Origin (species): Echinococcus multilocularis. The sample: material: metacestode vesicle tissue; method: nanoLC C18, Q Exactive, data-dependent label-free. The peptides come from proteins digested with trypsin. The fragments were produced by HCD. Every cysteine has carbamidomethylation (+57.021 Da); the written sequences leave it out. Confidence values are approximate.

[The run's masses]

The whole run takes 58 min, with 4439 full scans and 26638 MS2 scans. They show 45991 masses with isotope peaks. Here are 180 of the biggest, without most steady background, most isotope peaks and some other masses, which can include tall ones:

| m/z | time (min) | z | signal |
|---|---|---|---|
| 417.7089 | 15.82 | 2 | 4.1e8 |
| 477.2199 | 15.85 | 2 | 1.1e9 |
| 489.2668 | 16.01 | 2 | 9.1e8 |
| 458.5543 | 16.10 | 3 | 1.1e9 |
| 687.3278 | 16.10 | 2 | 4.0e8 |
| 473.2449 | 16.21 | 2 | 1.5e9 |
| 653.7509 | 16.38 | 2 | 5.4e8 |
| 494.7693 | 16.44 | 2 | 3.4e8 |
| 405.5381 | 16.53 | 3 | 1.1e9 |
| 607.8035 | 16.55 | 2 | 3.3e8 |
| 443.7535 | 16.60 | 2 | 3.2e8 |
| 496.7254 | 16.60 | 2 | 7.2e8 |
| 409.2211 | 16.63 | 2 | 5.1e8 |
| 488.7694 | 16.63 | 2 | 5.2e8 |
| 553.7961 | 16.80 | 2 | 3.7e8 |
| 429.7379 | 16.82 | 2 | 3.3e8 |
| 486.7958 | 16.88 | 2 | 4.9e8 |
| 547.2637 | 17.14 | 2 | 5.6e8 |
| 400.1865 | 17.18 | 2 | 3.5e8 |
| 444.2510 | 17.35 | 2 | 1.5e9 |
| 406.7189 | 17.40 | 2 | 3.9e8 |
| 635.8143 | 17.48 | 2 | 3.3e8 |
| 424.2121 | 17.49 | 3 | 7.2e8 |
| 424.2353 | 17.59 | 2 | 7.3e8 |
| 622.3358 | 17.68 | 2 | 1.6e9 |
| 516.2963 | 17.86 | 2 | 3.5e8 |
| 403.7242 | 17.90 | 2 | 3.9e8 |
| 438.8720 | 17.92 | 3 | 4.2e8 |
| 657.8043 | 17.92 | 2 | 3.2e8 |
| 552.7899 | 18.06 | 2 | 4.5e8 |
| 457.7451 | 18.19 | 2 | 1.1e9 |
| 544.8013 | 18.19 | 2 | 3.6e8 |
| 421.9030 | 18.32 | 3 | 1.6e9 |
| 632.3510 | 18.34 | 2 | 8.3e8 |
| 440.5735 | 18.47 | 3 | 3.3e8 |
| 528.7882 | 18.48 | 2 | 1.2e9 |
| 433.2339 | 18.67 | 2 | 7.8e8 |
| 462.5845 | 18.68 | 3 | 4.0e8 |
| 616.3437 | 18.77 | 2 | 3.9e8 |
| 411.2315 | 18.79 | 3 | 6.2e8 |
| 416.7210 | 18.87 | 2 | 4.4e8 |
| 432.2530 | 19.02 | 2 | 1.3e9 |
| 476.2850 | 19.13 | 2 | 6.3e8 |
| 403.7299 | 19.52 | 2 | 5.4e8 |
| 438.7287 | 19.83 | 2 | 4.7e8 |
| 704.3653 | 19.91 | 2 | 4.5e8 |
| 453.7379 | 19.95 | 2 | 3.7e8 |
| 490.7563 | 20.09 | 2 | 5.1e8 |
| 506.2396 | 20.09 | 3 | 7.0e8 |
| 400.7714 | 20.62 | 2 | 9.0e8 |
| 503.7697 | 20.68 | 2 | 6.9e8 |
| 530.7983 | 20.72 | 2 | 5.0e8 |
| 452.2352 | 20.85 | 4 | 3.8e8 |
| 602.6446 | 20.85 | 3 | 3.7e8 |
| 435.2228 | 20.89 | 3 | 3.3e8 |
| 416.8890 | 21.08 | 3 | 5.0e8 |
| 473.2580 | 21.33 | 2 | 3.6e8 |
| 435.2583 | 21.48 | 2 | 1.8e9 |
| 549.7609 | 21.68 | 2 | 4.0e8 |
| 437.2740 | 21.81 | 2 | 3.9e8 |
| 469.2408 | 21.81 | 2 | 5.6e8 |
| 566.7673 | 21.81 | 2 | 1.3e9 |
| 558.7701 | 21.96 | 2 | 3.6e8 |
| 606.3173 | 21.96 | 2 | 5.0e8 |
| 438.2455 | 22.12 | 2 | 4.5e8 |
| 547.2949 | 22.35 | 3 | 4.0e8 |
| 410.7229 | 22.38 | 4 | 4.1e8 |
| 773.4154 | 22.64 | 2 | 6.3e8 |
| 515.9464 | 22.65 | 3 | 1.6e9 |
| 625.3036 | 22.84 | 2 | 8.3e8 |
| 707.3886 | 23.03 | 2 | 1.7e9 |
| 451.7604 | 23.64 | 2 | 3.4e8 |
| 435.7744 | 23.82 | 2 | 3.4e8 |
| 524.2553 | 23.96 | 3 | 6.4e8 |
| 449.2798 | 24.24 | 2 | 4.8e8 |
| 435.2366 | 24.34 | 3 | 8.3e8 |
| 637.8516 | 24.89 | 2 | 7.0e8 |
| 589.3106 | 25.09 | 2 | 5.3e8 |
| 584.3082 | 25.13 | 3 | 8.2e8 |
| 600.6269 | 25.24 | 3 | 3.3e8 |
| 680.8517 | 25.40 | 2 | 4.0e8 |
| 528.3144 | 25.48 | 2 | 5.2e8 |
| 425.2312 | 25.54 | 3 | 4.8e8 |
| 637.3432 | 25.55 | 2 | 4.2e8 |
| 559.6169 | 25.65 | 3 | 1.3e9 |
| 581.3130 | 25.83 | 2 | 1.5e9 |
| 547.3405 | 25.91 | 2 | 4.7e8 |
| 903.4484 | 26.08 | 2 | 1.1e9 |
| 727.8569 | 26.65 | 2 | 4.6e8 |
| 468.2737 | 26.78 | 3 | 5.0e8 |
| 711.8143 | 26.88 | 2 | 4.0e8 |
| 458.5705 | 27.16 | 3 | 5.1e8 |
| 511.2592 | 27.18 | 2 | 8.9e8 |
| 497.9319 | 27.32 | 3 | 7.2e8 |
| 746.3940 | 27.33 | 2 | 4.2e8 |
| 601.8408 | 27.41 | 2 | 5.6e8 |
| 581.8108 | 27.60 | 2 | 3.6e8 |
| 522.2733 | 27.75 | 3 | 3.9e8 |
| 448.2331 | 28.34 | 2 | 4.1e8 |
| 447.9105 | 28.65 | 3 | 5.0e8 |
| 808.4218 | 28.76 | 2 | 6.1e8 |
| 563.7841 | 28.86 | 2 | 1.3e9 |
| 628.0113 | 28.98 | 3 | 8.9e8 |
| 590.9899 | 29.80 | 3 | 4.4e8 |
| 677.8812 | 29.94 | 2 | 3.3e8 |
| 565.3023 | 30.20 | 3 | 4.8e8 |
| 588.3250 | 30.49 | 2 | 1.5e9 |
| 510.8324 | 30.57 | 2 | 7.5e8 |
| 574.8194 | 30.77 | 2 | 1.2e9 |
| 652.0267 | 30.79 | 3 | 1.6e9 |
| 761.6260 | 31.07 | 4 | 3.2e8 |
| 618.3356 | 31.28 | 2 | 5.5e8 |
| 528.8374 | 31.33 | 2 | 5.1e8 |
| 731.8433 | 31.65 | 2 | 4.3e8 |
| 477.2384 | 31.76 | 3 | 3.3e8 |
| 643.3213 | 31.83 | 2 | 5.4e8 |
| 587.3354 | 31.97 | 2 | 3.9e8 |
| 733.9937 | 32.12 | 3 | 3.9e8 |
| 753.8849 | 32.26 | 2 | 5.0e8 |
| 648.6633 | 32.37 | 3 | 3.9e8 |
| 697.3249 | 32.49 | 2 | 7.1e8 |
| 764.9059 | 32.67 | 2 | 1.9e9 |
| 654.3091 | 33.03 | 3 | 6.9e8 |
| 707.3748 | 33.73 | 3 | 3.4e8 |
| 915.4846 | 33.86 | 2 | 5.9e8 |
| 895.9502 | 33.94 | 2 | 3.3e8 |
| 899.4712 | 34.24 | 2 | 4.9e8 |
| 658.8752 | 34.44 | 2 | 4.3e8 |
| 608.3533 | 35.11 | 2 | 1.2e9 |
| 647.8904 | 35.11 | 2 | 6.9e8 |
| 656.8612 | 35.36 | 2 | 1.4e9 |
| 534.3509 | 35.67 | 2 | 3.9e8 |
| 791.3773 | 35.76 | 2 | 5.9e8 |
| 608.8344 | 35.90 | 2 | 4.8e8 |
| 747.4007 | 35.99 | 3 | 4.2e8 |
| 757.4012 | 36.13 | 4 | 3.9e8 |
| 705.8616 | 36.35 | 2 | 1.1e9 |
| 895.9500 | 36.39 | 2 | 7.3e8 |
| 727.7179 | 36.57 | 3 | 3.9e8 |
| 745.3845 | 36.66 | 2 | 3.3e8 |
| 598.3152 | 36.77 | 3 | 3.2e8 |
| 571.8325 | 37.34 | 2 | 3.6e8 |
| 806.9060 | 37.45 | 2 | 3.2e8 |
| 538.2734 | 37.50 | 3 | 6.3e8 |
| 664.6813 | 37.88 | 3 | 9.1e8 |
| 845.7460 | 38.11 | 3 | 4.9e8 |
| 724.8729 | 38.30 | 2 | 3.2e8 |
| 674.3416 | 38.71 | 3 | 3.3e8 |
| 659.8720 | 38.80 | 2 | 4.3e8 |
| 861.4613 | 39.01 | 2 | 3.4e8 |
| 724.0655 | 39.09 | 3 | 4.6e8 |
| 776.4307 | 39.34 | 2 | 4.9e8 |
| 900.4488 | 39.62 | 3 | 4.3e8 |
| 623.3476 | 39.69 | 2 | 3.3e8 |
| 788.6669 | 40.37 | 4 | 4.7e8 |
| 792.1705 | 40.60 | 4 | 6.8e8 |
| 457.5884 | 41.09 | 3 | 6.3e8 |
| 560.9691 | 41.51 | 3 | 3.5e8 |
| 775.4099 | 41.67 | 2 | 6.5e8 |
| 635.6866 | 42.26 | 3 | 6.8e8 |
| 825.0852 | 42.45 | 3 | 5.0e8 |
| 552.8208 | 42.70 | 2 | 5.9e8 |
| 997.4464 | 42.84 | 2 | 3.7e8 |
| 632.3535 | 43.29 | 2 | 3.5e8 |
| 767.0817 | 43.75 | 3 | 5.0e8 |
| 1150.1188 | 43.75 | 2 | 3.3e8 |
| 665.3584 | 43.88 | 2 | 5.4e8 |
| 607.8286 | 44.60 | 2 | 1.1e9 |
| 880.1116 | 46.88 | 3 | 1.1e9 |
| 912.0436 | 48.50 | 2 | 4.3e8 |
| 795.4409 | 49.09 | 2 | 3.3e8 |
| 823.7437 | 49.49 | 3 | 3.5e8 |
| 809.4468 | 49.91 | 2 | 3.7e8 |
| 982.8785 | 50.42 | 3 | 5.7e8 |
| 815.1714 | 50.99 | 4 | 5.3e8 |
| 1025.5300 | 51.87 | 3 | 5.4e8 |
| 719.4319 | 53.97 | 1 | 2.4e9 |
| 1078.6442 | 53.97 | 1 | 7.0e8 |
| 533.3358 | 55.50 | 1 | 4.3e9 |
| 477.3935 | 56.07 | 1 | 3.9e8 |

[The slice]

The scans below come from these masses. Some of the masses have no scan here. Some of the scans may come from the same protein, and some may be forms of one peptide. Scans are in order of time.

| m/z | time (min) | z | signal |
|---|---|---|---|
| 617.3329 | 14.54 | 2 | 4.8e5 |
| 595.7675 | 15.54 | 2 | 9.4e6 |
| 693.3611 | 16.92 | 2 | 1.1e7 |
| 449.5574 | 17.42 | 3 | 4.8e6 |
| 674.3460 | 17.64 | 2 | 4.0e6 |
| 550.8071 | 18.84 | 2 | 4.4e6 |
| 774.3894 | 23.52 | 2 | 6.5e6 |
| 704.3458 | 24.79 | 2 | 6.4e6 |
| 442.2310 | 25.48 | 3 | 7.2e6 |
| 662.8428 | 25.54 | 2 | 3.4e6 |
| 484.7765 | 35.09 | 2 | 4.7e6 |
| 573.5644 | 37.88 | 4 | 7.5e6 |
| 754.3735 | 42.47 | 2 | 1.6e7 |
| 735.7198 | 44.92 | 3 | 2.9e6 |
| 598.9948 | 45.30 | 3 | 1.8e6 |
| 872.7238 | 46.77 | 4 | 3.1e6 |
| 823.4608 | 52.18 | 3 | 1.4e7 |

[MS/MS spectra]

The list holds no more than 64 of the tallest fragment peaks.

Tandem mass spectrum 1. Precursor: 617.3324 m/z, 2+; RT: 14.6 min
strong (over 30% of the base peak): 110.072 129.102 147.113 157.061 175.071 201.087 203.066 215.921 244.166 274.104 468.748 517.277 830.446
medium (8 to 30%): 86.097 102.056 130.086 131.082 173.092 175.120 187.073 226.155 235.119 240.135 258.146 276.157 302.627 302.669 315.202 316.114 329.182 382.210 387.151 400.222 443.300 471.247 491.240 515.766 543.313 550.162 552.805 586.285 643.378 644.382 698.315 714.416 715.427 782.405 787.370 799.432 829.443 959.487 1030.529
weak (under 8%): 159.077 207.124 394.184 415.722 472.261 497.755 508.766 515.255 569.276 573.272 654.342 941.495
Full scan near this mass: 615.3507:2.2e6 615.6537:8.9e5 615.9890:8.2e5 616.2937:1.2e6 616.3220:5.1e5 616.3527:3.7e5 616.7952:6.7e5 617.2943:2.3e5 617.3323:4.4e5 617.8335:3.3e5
Peak annotations: 147.113 is y1 +K; 276.157 is y2 +E; 517.277 is y8²⁺; 329.182 is b3 +TVQ; 830.446 is b7; 129.102 is y1-H2O; 130.086 is y1-NH3; 258.146 is y2-H2O; 86.097 is imm L/I; 102.056 is imm E
Sequence: TVQQIM(ox)LQEK (prob. 0.30)
From: Eukaryotic translation initiation (EmuJ_000129400, A0A087VYW1), if the peptide is right
Likely also present: SDAEDAAEKAPK (2+, m/z 616.29): 203.066 is b2; 244.166 is y2; 274.104 is b3; 315.202 is y3; 443.300 is y4; 643.378 is y6; 714.416 is y7; 829.443 is y8

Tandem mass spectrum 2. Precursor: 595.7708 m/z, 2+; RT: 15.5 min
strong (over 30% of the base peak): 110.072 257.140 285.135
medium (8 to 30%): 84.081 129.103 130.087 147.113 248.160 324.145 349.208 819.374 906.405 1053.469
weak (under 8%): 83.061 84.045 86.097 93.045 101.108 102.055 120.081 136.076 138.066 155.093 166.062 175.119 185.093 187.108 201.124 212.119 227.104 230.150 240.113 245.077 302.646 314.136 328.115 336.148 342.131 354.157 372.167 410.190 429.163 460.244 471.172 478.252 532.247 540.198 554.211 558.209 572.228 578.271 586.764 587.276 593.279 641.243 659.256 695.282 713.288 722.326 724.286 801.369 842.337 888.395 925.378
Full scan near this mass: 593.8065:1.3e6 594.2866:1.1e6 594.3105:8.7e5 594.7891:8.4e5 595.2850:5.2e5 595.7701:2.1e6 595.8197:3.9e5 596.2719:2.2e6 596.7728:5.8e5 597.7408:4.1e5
Peak annotations: 147.113 is y1 +K; 248.160 is y2 +T; 349.208 is y3 +T; 478.252 is y4 +E; 593.279 is y5 +D; 722.326 is y6 +E; 819.374 is y7 +P; 410.190 is y7²⁺; 906.405 is y8 +S; 1053.469 is y9 +F; 285.135 is b2 +HF; 372.167 is b3 +S; 713.288 is b6 +PED; 842.337 is b7 +E; 129.103 is y1-H2O; 130.087 is y1-NH3; 230.150 is y2-H2O; 460.244 is y4-H2O; 801.369 is y7-H2O; 888.395 is y8-H2O; 354.157 is b3-H2O; 695.282 is b6-H2O; 925.378 is b8-H2O; 257.140 is a2; 586.764 is prec-H2O²⁺; 185.093 is int SP; 227.104 is int PE; 245.077 is int ED; 314.136 is int SPE; 342.131 is int PED; 429.163 is int SPED; 471.172 is int PEDE; 84.045 is imm E-H2O; 84.081 is imm K-NH3; 101.108 is imm K; 102.055 is imm E; 110.072 is imm H; 120.081 is imm F
Sequence: HFSPEDETTK (prob. 0.99)
From: UBX domain-containing protein 4 (EmuJ_000870300, A0A068YCS6)

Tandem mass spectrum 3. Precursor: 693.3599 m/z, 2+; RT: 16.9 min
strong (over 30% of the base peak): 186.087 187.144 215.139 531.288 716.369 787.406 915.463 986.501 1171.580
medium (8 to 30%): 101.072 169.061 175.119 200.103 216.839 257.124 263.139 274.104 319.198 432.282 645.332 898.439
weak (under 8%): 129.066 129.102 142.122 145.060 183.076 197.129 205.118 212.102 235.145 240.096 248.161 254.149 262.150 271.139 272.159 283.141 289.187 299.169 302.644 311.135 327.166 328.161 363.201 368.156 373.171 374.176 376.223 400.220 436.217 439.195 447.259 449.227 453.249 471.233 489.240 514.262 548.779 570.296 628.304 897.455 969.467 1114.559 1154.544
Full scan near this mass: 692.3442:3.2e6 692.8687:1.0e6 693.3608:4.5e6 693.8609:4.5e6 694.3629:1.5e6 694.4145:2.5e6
Peak annotations: 175.119 is y1 +R; 262.150 is y2 +S; 363.201 is y3 +T; 531.288 is y5 +PA; 645.332 is y6 +N; 716.369 is y7 +A; 787.406 is y8 +A; 915.463 is y9 +Q; 986.501 is y10 +A; 1114.559 is y11 +Q; 1171.580 is y12 +G; 215.139 is b2 +TI; 272.159 is b3 +G; 400.220 is b4 +Q; 514.262 is y5-NH3; 628.304 is y6-NH3; 897.455 is y9-H2O; 898.439 is y9-NH3; 449.227 is y9-H2O²⁺; 969.467 is y10-NH3; 548.779 is y11-H2O²⁺; 197.129 is b2-H2O; 254.149 is b3-H2O; 453.249 is b5-H2O; 187.144 is a2; 186.087 is int GQ; 200.103 is int QA; 212.102 is int NP; 257.124 is int GQA; 271.139 is int AQA; 283.141 is int ANP; 299.169 is int IGQ; 328.161 is int QAQ; 101.072 is imm Q
Sequence: TIGQAQAANPATSR (prob. 0.99)
From: UBX domain-containing protein 4 (EmuJ_000870300, A0A068YCS6)

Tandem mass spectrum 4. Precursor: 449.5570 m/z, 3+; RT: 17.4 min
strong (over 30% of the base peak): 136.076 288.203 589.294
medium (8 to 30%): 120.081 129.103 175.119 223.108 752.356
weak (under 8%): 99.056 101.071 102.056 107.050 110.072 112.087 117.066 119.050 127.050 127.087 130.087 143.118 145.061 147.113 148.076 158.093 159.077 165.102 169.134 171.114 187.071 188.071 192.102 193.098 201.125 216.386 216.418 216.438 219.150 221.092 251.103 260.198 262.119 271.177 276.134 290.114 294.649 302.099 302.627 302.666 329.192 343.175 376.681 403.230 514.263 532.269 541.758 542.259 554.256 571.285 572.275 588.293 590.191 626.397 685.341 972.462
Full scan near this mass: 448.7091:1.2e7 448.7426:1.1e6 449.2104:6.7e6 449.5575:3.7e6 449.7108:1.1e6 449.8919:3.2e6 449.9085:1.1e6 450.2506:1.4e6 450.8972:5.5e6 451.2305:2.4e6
Peak annotations: 147.113 is y1 +K; 260.198 is y2 +L; 972.462 is y8; 129.103 is y1-H2O; 130.087 is y1-NH3; 588.293 is y5-NH3; 294.649 is y5-NH3²⁺; 541.758 is y9-H2O²⁺; 542.259 is y9-NH3²⁺; 219.150 is a2; 101.071 is imm Q; 102.056 is imm E; 110.072 is imm H; 120.081 is imm F
Sequence: VFQETHESELK (prob. 0.90)
From: UBX domain-containing protein 4 (EmuJ_000870300, A0A068YCS6)
Likely also present: GSYGEDLR (2+, m/z 448.71): 145.061 is b2; 175.119 is y1; 288.203 is y2; 403.230 is y3; 532.269 is y4; 589.294 is y5; 752.356 is y6

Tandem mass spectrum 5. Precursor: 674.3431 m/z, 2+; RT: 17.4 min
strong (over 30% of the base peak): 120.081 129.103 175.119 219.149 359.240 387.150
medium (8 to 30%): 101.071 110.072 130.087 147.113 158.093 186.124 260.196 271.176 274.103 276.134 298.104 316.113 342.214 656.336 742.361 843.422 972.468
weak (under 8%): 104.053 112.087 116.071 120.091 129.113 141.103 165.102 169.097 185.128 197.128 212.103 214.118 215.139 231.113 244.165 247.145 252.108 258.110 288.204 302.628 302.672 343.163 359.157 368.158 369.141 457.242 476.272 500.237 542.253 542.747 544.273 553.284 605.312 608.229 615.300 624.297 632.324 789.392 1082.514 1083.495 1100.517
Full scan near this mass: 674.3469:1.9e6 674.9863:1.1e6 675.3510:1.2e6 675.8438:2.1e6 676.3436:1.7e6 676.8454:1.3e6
Peak annotations: 147.113 is y1 +K; 260.196 is y2 +L; 476.272 is y4 +SE; 605.312 is y5 +E; 843.422 is y7 +TH; 972.468 is y8 +E; 1100.517 is y9 +Q; 624.297 is y10²⁺ +F; 247.145 is b2 +VF; 742.361 is b6; 129.103 is y1-H2O; 130.087 is y1-NH3; 1082.514 is y9-H2O; 1083.495 is y9-NH3; 542.253 is y9-NH3²⁺; 615.300 is y10-H2O²⁺; 219.149 is a2; 359.157 is int QET; 368.158 is int ETH; 101.071 is imm Q; 110.072 is imm H; 120.081 is imm F
Sequence: VFQETHESELK at M+1 (prob. 0.90)
From: UBX domain-containing protein 4 (EmuJ_000870300, A0A068YCS6)

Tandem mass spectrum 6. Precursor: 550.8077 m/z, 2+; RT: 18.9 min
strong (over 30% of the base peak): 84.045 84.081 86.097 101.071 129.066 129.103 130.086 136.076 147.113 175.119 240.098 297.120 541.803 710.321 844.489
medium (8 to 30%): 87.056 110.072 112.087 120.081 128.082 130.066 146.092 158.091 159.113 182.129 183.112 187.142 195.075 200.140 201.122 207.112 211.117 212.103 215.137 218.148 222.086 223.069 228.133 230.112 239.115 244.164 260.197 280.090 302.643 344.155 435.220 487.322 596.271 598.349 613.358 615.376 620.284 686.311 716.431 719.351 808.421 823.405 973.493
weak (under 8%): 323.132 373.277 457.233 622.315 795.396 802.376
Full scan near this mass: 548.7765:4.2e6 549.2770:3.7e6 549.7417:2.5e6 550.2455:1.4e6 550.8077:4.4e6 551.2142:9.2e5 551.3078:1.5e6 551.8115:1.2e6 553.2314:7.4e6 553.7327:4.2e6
Peak annotations: 147.113 is y1 +K; 260.197 is y2 +L; 373.277 is y3 +L; 487.322 is y4 +N; 615.376 is y5 +Q; 716.431 is y6 +T; 844.489 is y8 +GA; 129.103 is y1-H2O; 130.086 is y1-NH3; 598.349 is y5-NH3; 239.115 is b2-H2O; 240.098 is b2-NH3; 297.120 is b3-NH3; 596.271 is b6-H2O; 710.321 is b7-H2O; 823.405 is b8-H2O; 101.071 is a1; 541.803 is prec-H2O²⁺; 129.066 is int GA; 200.140 is int NL-CO; 212.103 is int TQ-H2O; 228.133 is int NL; 230.112 is int TQ; 344.155 is int TQN; 84.045 is imm Q-NH3; 84.081 is imm K-NH3; 86.097 is imm L/I; 87.056 is imm N
Sequence: QQGATQNLLK (prob. 0.99)
From: orotate phosphoribosyltransferase (EmuJ_000392000, A0A068XWX7)

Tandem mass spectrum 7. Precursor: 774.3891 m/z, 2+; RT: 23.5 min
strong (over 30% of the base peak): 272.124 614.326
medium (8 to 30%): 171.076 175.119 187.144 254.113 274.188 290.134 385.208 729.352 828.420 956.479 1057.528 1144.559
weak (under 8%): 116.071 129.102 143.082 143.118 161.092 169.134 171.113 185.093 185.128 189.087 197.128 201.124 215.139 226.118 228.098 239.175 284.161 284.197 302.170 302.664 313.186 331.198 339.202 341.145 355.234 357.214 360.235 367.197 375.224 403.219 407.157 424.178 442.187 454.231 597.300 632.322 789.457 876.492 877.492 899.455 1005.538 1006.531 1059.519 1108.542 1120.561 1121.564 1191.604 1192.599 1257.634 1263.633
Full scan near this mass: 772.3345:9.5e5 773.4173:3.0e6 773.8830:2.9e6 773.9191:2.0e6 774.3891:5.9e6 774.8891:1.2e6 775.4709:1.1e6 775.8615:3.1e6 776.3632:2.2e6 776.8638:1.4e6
Peak annotations: 175.119 is y1 +R; 274.188 is y2 +V; 614.326 is y5 +PNE; 729.352 is y6 +D; 828.420 is y7 +V; 899.455 is y8 +A; 956.479 is y9 +G; 1057.528 is y10 +T; 1257.634 is y12 +IS; 189.087 is b2 +ST; 290.134 is b3 +T; 403.219 is b4 +I; 597.300 is y5-NH3; 171.076 is b2-H2O; 272.124 is b3-H2O; 385.208 is b4-H2O; 161.092 is a2; 375.224 is a4; 143.118 is int AV-CO; 171.113 is int AV; 187.144 is int TI-CO; 197.128 is int TI-H2O; 201.124 is int IS; 215.139 is int TI; 284.161 is int TIS-H2O; 302.170 is int TIS; 341.145 is int PNE
Sequence: STTISTGAVDPNEVR at M+1 (prob. 0.99)
From: UBX domain-containing protein 4 (EmuJ_000870300, A0A068YCS6)

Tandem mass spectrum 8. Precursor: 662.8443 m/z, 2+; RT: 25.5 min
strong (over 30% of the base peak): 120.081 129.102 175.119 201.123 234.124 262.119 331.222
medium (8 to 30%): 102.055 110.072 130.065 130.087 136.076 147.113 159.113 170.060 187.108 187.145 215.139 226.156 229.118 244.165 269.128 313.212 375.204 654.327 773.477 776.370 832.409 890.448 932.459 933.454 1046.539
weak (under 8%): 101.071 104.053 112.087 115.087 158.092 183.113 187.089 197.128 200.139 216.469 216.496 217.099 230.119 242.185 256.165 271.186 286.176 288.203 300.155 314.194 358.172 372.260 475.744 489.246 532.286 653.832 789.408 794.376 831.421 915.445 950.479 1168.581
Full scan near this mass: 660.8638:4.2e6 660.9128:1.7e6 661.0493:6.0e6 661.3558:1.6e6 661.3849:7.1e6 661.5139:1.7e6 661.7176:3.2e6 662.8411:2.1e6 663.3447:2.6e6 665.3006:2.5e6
Peak annotations: 175.119 is y1 +R; 331.222 is y2 +R; 950.479 is y8; 475.744 is y8²⁺; 532.286 is y9²⁺ +I; 262.119 is b2 +NF; 375.204 is b3 +I; 158.092 is y1-NH3; 313.212 is y2-H2O; 314.194 is y2-NH3; 831.421 is y7-H2O; 832.409 is y7-NH3; 933.454 is y8-NH3; 1046.539 is y9-NH3; 358.172 is b3-NH3; 234.124 is a2; 653.832 is prec-H2O²⁺; 654.327 is prec-NH3²⁺; 187.145 is int IT-CO; 197.128 is int IT-H2O; 215.139 is int IT; 101.071 is imm Q; 112.087 is imm R-NH3; 120.081 is imm F
Sequence: NFITGAQFDRR (prob. 0.90)
From: orotate phosphoribosyltransferase (EmuJ_000392000, A0A068XWX7)

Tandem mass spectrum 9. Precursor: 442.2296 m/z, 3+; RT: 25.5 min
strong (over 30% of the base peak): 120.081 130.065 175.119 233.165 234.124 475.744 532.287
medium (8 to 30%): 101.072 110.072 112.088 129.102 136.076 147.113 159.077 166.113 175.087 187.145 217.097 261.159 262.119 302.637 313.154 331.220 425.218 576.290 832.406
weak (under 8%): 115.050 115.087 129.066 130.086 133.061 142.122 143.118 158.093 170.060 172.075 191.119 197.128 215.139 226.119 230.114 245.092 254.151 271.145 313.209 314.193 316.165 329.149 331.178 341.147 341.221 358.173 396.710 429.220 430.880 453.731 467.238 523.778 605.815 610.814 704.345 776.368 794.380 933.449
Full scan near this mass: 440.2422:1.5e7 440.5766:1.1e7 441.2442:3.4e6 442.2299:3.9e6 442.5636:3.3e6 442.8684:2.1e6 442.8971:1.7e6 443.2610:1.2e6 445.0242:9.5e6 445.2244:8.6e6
Same neutral mass as scan 8, in a different charge state and at about the same time. The peaks in common include scan 8's b2, y1, y2, y8²⁺ and y9²⁺.
Peak annotations: 175.119 is y1 +R; 331.220 is y2 +R; 166.113 is y2²⁺; 396.710 is y6²⁺; 425.218 is y7²⁺ +G; 475.744 is y8²⁺ +T; 532.287 is y9²⁺ +I; 605.815 is y10²⁺ +F; 262.119 is b2 +NF; 158.093 is y1-NH3; 313.209 is y2-H2O; 314.193 is y2-NH3; 429.220 is y3-NH3; 576.290 is y4-NH3; 704.345 is y5-NH3; 832.406 is y7-NH3; 933.449 is y8-NH3; 523.778 is y9-NH3²⁺; 245.092 is b2-NH3; 358.173 is b3-NH3; 234.124 is a2; 129.066 is int GA; 159.077 is int TG; 187.145 is int IT-CO; 197.128 is int IT-H2O; 215.139 is int IT; 230.114 is int TGA; 233.165 is int FI-CO; 261.159 is int FI; 101.072 is imm Q; 112.088 is imm R-NH3; 120.081 is imm F
Sequence: NFITGAQFDRR (prob. 0.99)
From: orotate phosphoribosyltransferase (EmuJ_000392000, A0A068XWX7)

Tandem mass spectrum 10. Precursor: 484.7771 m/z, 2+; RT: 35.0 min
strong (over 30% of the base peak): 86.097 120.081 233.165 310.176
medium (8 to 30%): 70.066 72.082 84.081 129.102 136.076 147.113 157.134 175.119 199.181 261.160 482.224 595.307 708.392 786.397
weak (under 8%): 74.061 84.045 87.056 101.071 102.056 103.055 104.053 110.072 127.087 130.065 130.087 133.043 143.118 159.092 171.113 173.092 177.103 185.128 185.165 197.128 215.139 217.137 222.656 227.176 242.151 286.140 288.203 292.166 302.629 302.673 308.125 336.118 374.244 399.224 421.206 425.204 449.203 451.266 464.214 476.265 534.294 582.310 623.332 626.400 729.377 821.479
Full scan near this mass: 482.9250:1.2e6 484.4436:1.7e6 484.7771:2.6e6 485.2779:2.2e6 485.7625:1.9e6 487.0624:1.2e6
Peak annotations: 147.113 is y1 +K; 310.176 is y2 +Y; 425.204 is y3 +D; 482.224 is y4 +G; 595.307 is y5 +I; 708.392 is y6 +L; 821.479 is y7 +L; 261.160 is b2 +FL; 374.244 is b3 +L; 129.102 is y1-H2O; 130.087 is y1-NH3; 292.166 is y2-H2O; 464.214 is y4-H2O; 233.165 is a2; 476.265 is prec-NH3²⁺; 143.118 is int IG-CO; 171.113 is int IG; 199.181 is int LL-CO; 227.176 is int LL; 286.140 is int IGD; 336.118 is int GDY; 399.224 is int LIGD; 449.203 is int IGDY; 84.081 is imm K-NH3; 86.097 is imm L/I; 120.081 is imm F; 136.076 is imm Y
Sequence: FLLIGDYK (prob. 0.99)
From: orotate phosphoribosyltransferase (EmuJ_000392000, A0A068XWX7)

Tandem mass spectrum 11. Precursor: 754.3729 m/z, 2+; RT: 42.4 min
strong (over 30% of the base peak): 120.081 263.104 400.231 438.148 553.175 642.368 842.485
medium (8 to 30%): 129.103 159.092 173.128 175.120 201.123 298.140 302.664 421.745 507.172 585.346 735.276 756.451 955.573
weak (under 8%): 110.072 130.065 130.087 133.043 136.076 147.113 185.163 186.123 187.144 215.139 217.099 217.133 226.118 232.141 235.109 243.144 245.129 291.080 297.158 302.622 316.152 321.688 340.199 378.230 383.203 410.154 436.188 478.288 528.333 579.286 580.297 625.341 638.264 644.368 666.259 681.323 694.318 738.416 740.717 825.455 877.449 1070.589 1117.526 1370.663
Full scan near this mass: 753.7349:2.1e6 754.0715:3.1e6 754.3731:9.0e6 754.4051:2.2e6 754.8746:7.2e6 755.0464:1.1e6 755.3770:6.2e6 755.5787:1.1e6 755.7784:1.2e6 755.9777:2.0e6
Peak annotations: none made
Sequence: none found

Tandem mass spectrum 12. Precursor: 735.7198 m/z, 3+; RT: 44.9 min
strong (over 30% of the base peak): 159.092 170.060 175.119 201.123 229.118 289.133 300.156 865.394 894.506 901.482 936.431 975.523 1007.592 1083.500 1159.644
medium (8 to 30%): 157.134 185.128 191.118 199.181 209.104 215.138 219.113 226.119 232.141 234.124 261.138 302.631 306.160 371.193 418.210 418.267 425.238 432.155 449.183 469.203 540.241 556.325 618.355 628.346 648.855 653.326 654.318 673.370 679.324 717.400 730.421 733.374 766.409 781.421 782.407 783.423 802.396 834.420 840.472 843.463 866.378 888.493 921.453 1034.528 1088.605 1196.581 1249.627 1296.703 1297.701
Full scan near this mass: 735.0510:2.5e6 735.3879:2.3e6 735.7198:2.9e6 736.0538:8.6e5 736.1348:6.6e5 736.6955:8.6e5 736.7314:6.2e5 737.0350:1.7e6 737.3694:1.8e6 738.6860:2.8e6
Peak annotations: 175.119 is y1 +R; 730.421 is y7; 888.493 is y9 +GT; 975.523 is y10 +S; 1088.605 is y11 +L; 1159.644 is y12 +A; 1296.703 is y13 +H; 648.855 is y13²⁺; 449.183 is b3 +WFD; 306.160 is a2; 159.092 is imm W; 1297.701 is y13 13C
Sequence: WFDIITMHALSGTGSLNALR at M+2 (prob. 0.90)
From: orotate phosphoribosyltransferase (EmuJ_000392000, A0A068XWX7)

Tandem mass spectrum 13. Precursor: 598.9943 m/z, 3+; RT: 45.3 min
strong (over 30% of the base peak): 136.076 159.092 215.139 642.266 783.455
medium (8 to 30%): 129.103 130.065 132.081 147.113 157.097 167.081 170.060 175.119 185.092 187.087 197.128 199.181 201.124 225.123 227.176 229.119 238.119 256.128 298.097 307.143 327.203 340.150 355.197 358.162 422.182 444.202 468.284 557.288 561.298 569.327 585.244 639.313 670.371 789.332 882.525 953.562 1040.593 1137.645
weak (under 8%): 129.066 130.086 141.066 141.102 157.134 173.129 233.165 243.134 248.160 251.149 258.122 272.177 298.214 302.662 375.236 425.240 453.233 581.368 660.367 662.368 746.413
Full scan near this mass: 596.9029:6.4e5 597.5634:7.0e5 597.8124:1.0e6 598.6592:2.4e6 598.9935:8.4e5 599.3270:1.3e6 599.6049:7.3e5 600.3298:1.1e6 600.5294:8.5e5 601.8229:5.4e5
Peak annotations: 147.113 is y1 +K; 307.143 is y2 +C; 444.202 is y3 +H; 557.288 is y4 +L; 670.371 is y5 +I; 783.455 is y6 +L; 882.525 is y7 +V; 953.562 is y8 +A; 1040.593 is y9 +S; 1137.645 is y10 +P; 569.327 is y10²⁺; 662.368 is y11²⁺ +W; 243.134 is b2 +EL; 358.162 is b3 +D; 129.103 is y1-H2O; 130.086 is y1-NH3; 225.123 is b2-H2O; 340.150 is b3-H2O; 453.233 is b4-H2O; 639.313 is b5-H2O; 215.139 is a2; 157.097 is int PS-CO; 167.081 is int PS-H2O; 185.092 is int PS; 199.181 is int LI-CO; 201.124 is int LD-CO; 227.176 is int LI; 229.119 is int LD; 238.119 is int PSA-H2O; 251.149 is int LH; 256.128 is int PSA; 298.097 is int HC; 355.197 is int PSAV; 468.284 is int PSAVL; 581.368 is int PSAVLI; 159.092 is imm W
Sequence: ELDLWPSAVLILHCK at M+1 (prob. 0.99)
From: UBX domain-containing protein 4 (EmuJ_000870300, A0A068YCS6)

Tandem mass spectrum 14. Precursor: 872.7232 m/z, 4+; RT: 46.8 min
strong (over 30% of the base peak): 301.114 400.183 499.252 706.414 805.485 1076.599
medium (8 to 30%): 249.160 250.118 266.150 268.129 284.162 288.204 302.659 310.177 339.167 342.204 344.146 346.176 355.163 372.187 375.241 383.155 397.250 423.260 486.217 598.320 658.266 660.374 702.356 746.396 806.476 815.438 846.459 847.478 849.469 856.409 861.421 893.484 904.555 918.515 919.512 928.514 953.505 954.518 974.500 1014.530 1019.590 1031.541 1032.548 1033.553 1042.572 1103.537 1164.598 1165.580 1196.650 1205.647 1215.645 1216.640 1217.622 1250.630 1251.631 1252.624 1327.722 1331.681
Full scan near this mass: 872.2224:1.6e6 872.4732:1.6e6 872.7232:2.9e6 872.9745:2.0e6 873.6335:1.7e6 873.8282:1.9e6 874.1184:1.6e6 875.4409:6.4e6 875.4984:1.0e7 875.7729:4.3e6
Peak annotations: 310.177 is y2 +YK; 423.260 is y3 +I; 706.414 is y6 +PSV; 805.485 is y7 +V; 904.555 is y8 +V; 1019.590 is y9 +D; 1076.599 is y10 +G; 1205.647 is y11 +E; 301.114 is b3 +NAD; 400.183 is b4 +V; 499.252 is b5 +V; 598.320 is b6 +V; 1215.645 is b12; 383.155 is b4-NH3; 372.187 is a4; 266.150 is int VPS-H2O; 284.162 is int VPS; 486.217 is int PTSAE; 1216.640 is b12 13C
Sequence: NADVVVGFVASRPLDAISLPTSAEGDVVPSVIYK at M+2 (prob. 0.90)
From: orotate phosphoribosyltransferase (EmuJ_000392000, A0A068XWX7)

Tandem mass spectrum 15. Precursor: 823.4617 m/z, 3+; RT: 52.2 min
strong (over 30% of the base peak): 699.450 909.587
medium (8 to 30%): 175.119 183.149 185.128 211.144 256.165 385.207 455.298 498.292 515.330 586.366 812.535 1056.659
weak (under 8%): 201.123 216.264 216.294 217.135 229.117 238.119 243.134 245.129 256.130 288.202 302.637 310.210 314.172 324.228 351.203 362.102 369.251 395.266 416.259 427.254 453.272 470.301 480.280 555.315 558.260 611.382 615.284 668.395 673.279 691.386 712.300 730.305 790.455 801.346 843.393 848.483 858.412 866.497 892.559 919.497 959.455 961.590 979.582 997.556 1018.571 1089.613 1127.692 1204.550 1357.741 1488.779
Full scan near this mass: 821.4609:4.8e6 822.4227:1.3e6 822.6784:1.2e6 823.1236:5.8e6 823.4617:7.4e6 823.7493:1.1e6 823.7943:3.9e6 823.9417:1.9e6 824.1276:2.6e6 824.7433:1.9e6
Peak annotations: 175.119 is y1 +R; 288.202 is y2 +L; 416.259 is y3 +Q; 515.330 is y4 +V; 586.366 is y5 +A; 699.450 is y6 +L; 812.535 is y7 +L; 909.587 is y8 +P; 455.298 is y8²⁺; 1056.659 is y9 +F; 1127.692 is y10 +A; 1357.741 is y12 +DD; 1488.779 is y13 +M; 185.128 is b2 +IA; 256.165 is b3 +A; 369.251 is b4 +L; 498.292 is b5 +E; 611.382 is b6 +I; 668.395 is b7 +G; 866.497 is b9 +PT; 979.582 is b10 +L; 892.559 is y8-NH3; 480.280 is b5-H2O; 848.483 is b9-H2O; 183.149 is int PL-CO; 211.144 is int PL; 217.135 is int LM-CO; 238.119 is int GPT-H2O; 243.134 is int LE; 245.129 is int LM; 256.130 is int GPT; 314.172 is int ALE; 324.228 is int PLL; 362.102 is int MDD; 385.207 is int AALE; 395.266 is int PLLA; 427.254 is int ALEI; 558.260 is int PTLMD
Sequence: IAALEIGPTLMDDAFPLLAVQLR at M+1 (prob. 0.99)
From: orotate phosphoribosyltransferase (EmuJ_000392000, A0A068XWX7)

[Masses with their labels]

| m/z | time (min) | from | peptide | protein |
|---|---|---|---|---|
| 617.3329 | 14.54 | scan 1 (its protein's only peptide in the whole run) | TVQQIM(ox)LQEK (only a guess) | Eukaryotic translation initiation (A0A087VYW1), if the peptide is right (rests on one peptide) |
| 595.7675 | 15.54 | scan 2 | HFSPEDETTK | UBX domain-containing protein 4 (A0A068YCS6) |
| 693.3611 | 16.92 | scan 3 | TIGQAQAANPATSR | UBX domain-containing protein 4 (A0A068YCS6) |
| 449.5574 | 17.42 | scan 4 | VFQETHESELK | UBX domain-containing protein 4 (A0A068YCS6) |
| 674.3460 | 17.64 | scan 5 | VFQETHESELK at M+1 | UBX domain-containing protein 4 (A0A068YCS6) |
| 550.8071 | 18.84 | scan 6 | QQGATQNLLK | orotate phosphoribosyltransferase (A0A068XWX7) |
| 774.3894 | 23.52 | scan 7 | STTISTGAVDPNEVR at M+1 | UBX domain-containing protein 4 (A0A068YCS6) |
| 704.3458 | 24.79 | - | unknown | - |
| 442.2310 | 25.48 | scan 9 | NFITGAQFDRR | orotate phosphoribosyltransferase (A0A068XWX7) |
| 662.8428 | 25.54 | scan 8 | NFITGAQFDRR | orotate phosphoribosyltransferase (A0A068XWX7) |
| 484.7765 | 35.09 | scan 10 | FLLIGDYK | orotate phosphoribosyltransferase (A0A068XWX7) |
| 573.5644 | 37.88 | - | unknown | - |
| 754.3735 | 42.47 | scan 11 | unknown | - |
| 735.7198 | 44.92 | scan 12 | WFDIITMHALSGTGSLNALR at M+2 | orotate phosphoribosyltransferase (A0A068XWX7) |
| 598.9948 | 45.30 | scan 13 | ELDLWPSAVLILHCK at M+1 | UBX domain-containing protein 4 (A0A068YCS6) |
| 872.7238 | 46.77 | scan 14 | NADVVVGFVASRPLDAISLPTSAEGDVVPSVIYK at M+2 | orotate phosphoribosyltransferase (A0A068XWX7) |
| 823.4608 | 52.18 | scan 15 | IAALEIGPTLMDDAFPLLAVQLR at M+1 | orotate phosphoribosyltransferase (A0A068XWX7) |

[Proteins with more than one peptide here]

- Scans 2, 3, 4, 5, 7 and 13: 5 peptides of UBX domain-containing protein 4 (EmuJ_000870300, A0A068YCS6). These scans cover residues 274-284, 349-363, 438-447, 451-465 and 527-540 of its 615 residues.
- Scans 6, 8, 9, 10, 12, 14 and 15: 6 peptides of orotate phosphoribosyltransferase (EmuJ_000392000, A0A068XWX7). These scans cover residues 165-174, 209-219, 272-294, 302-309, 326-345 and 386-419 of its 472 residues.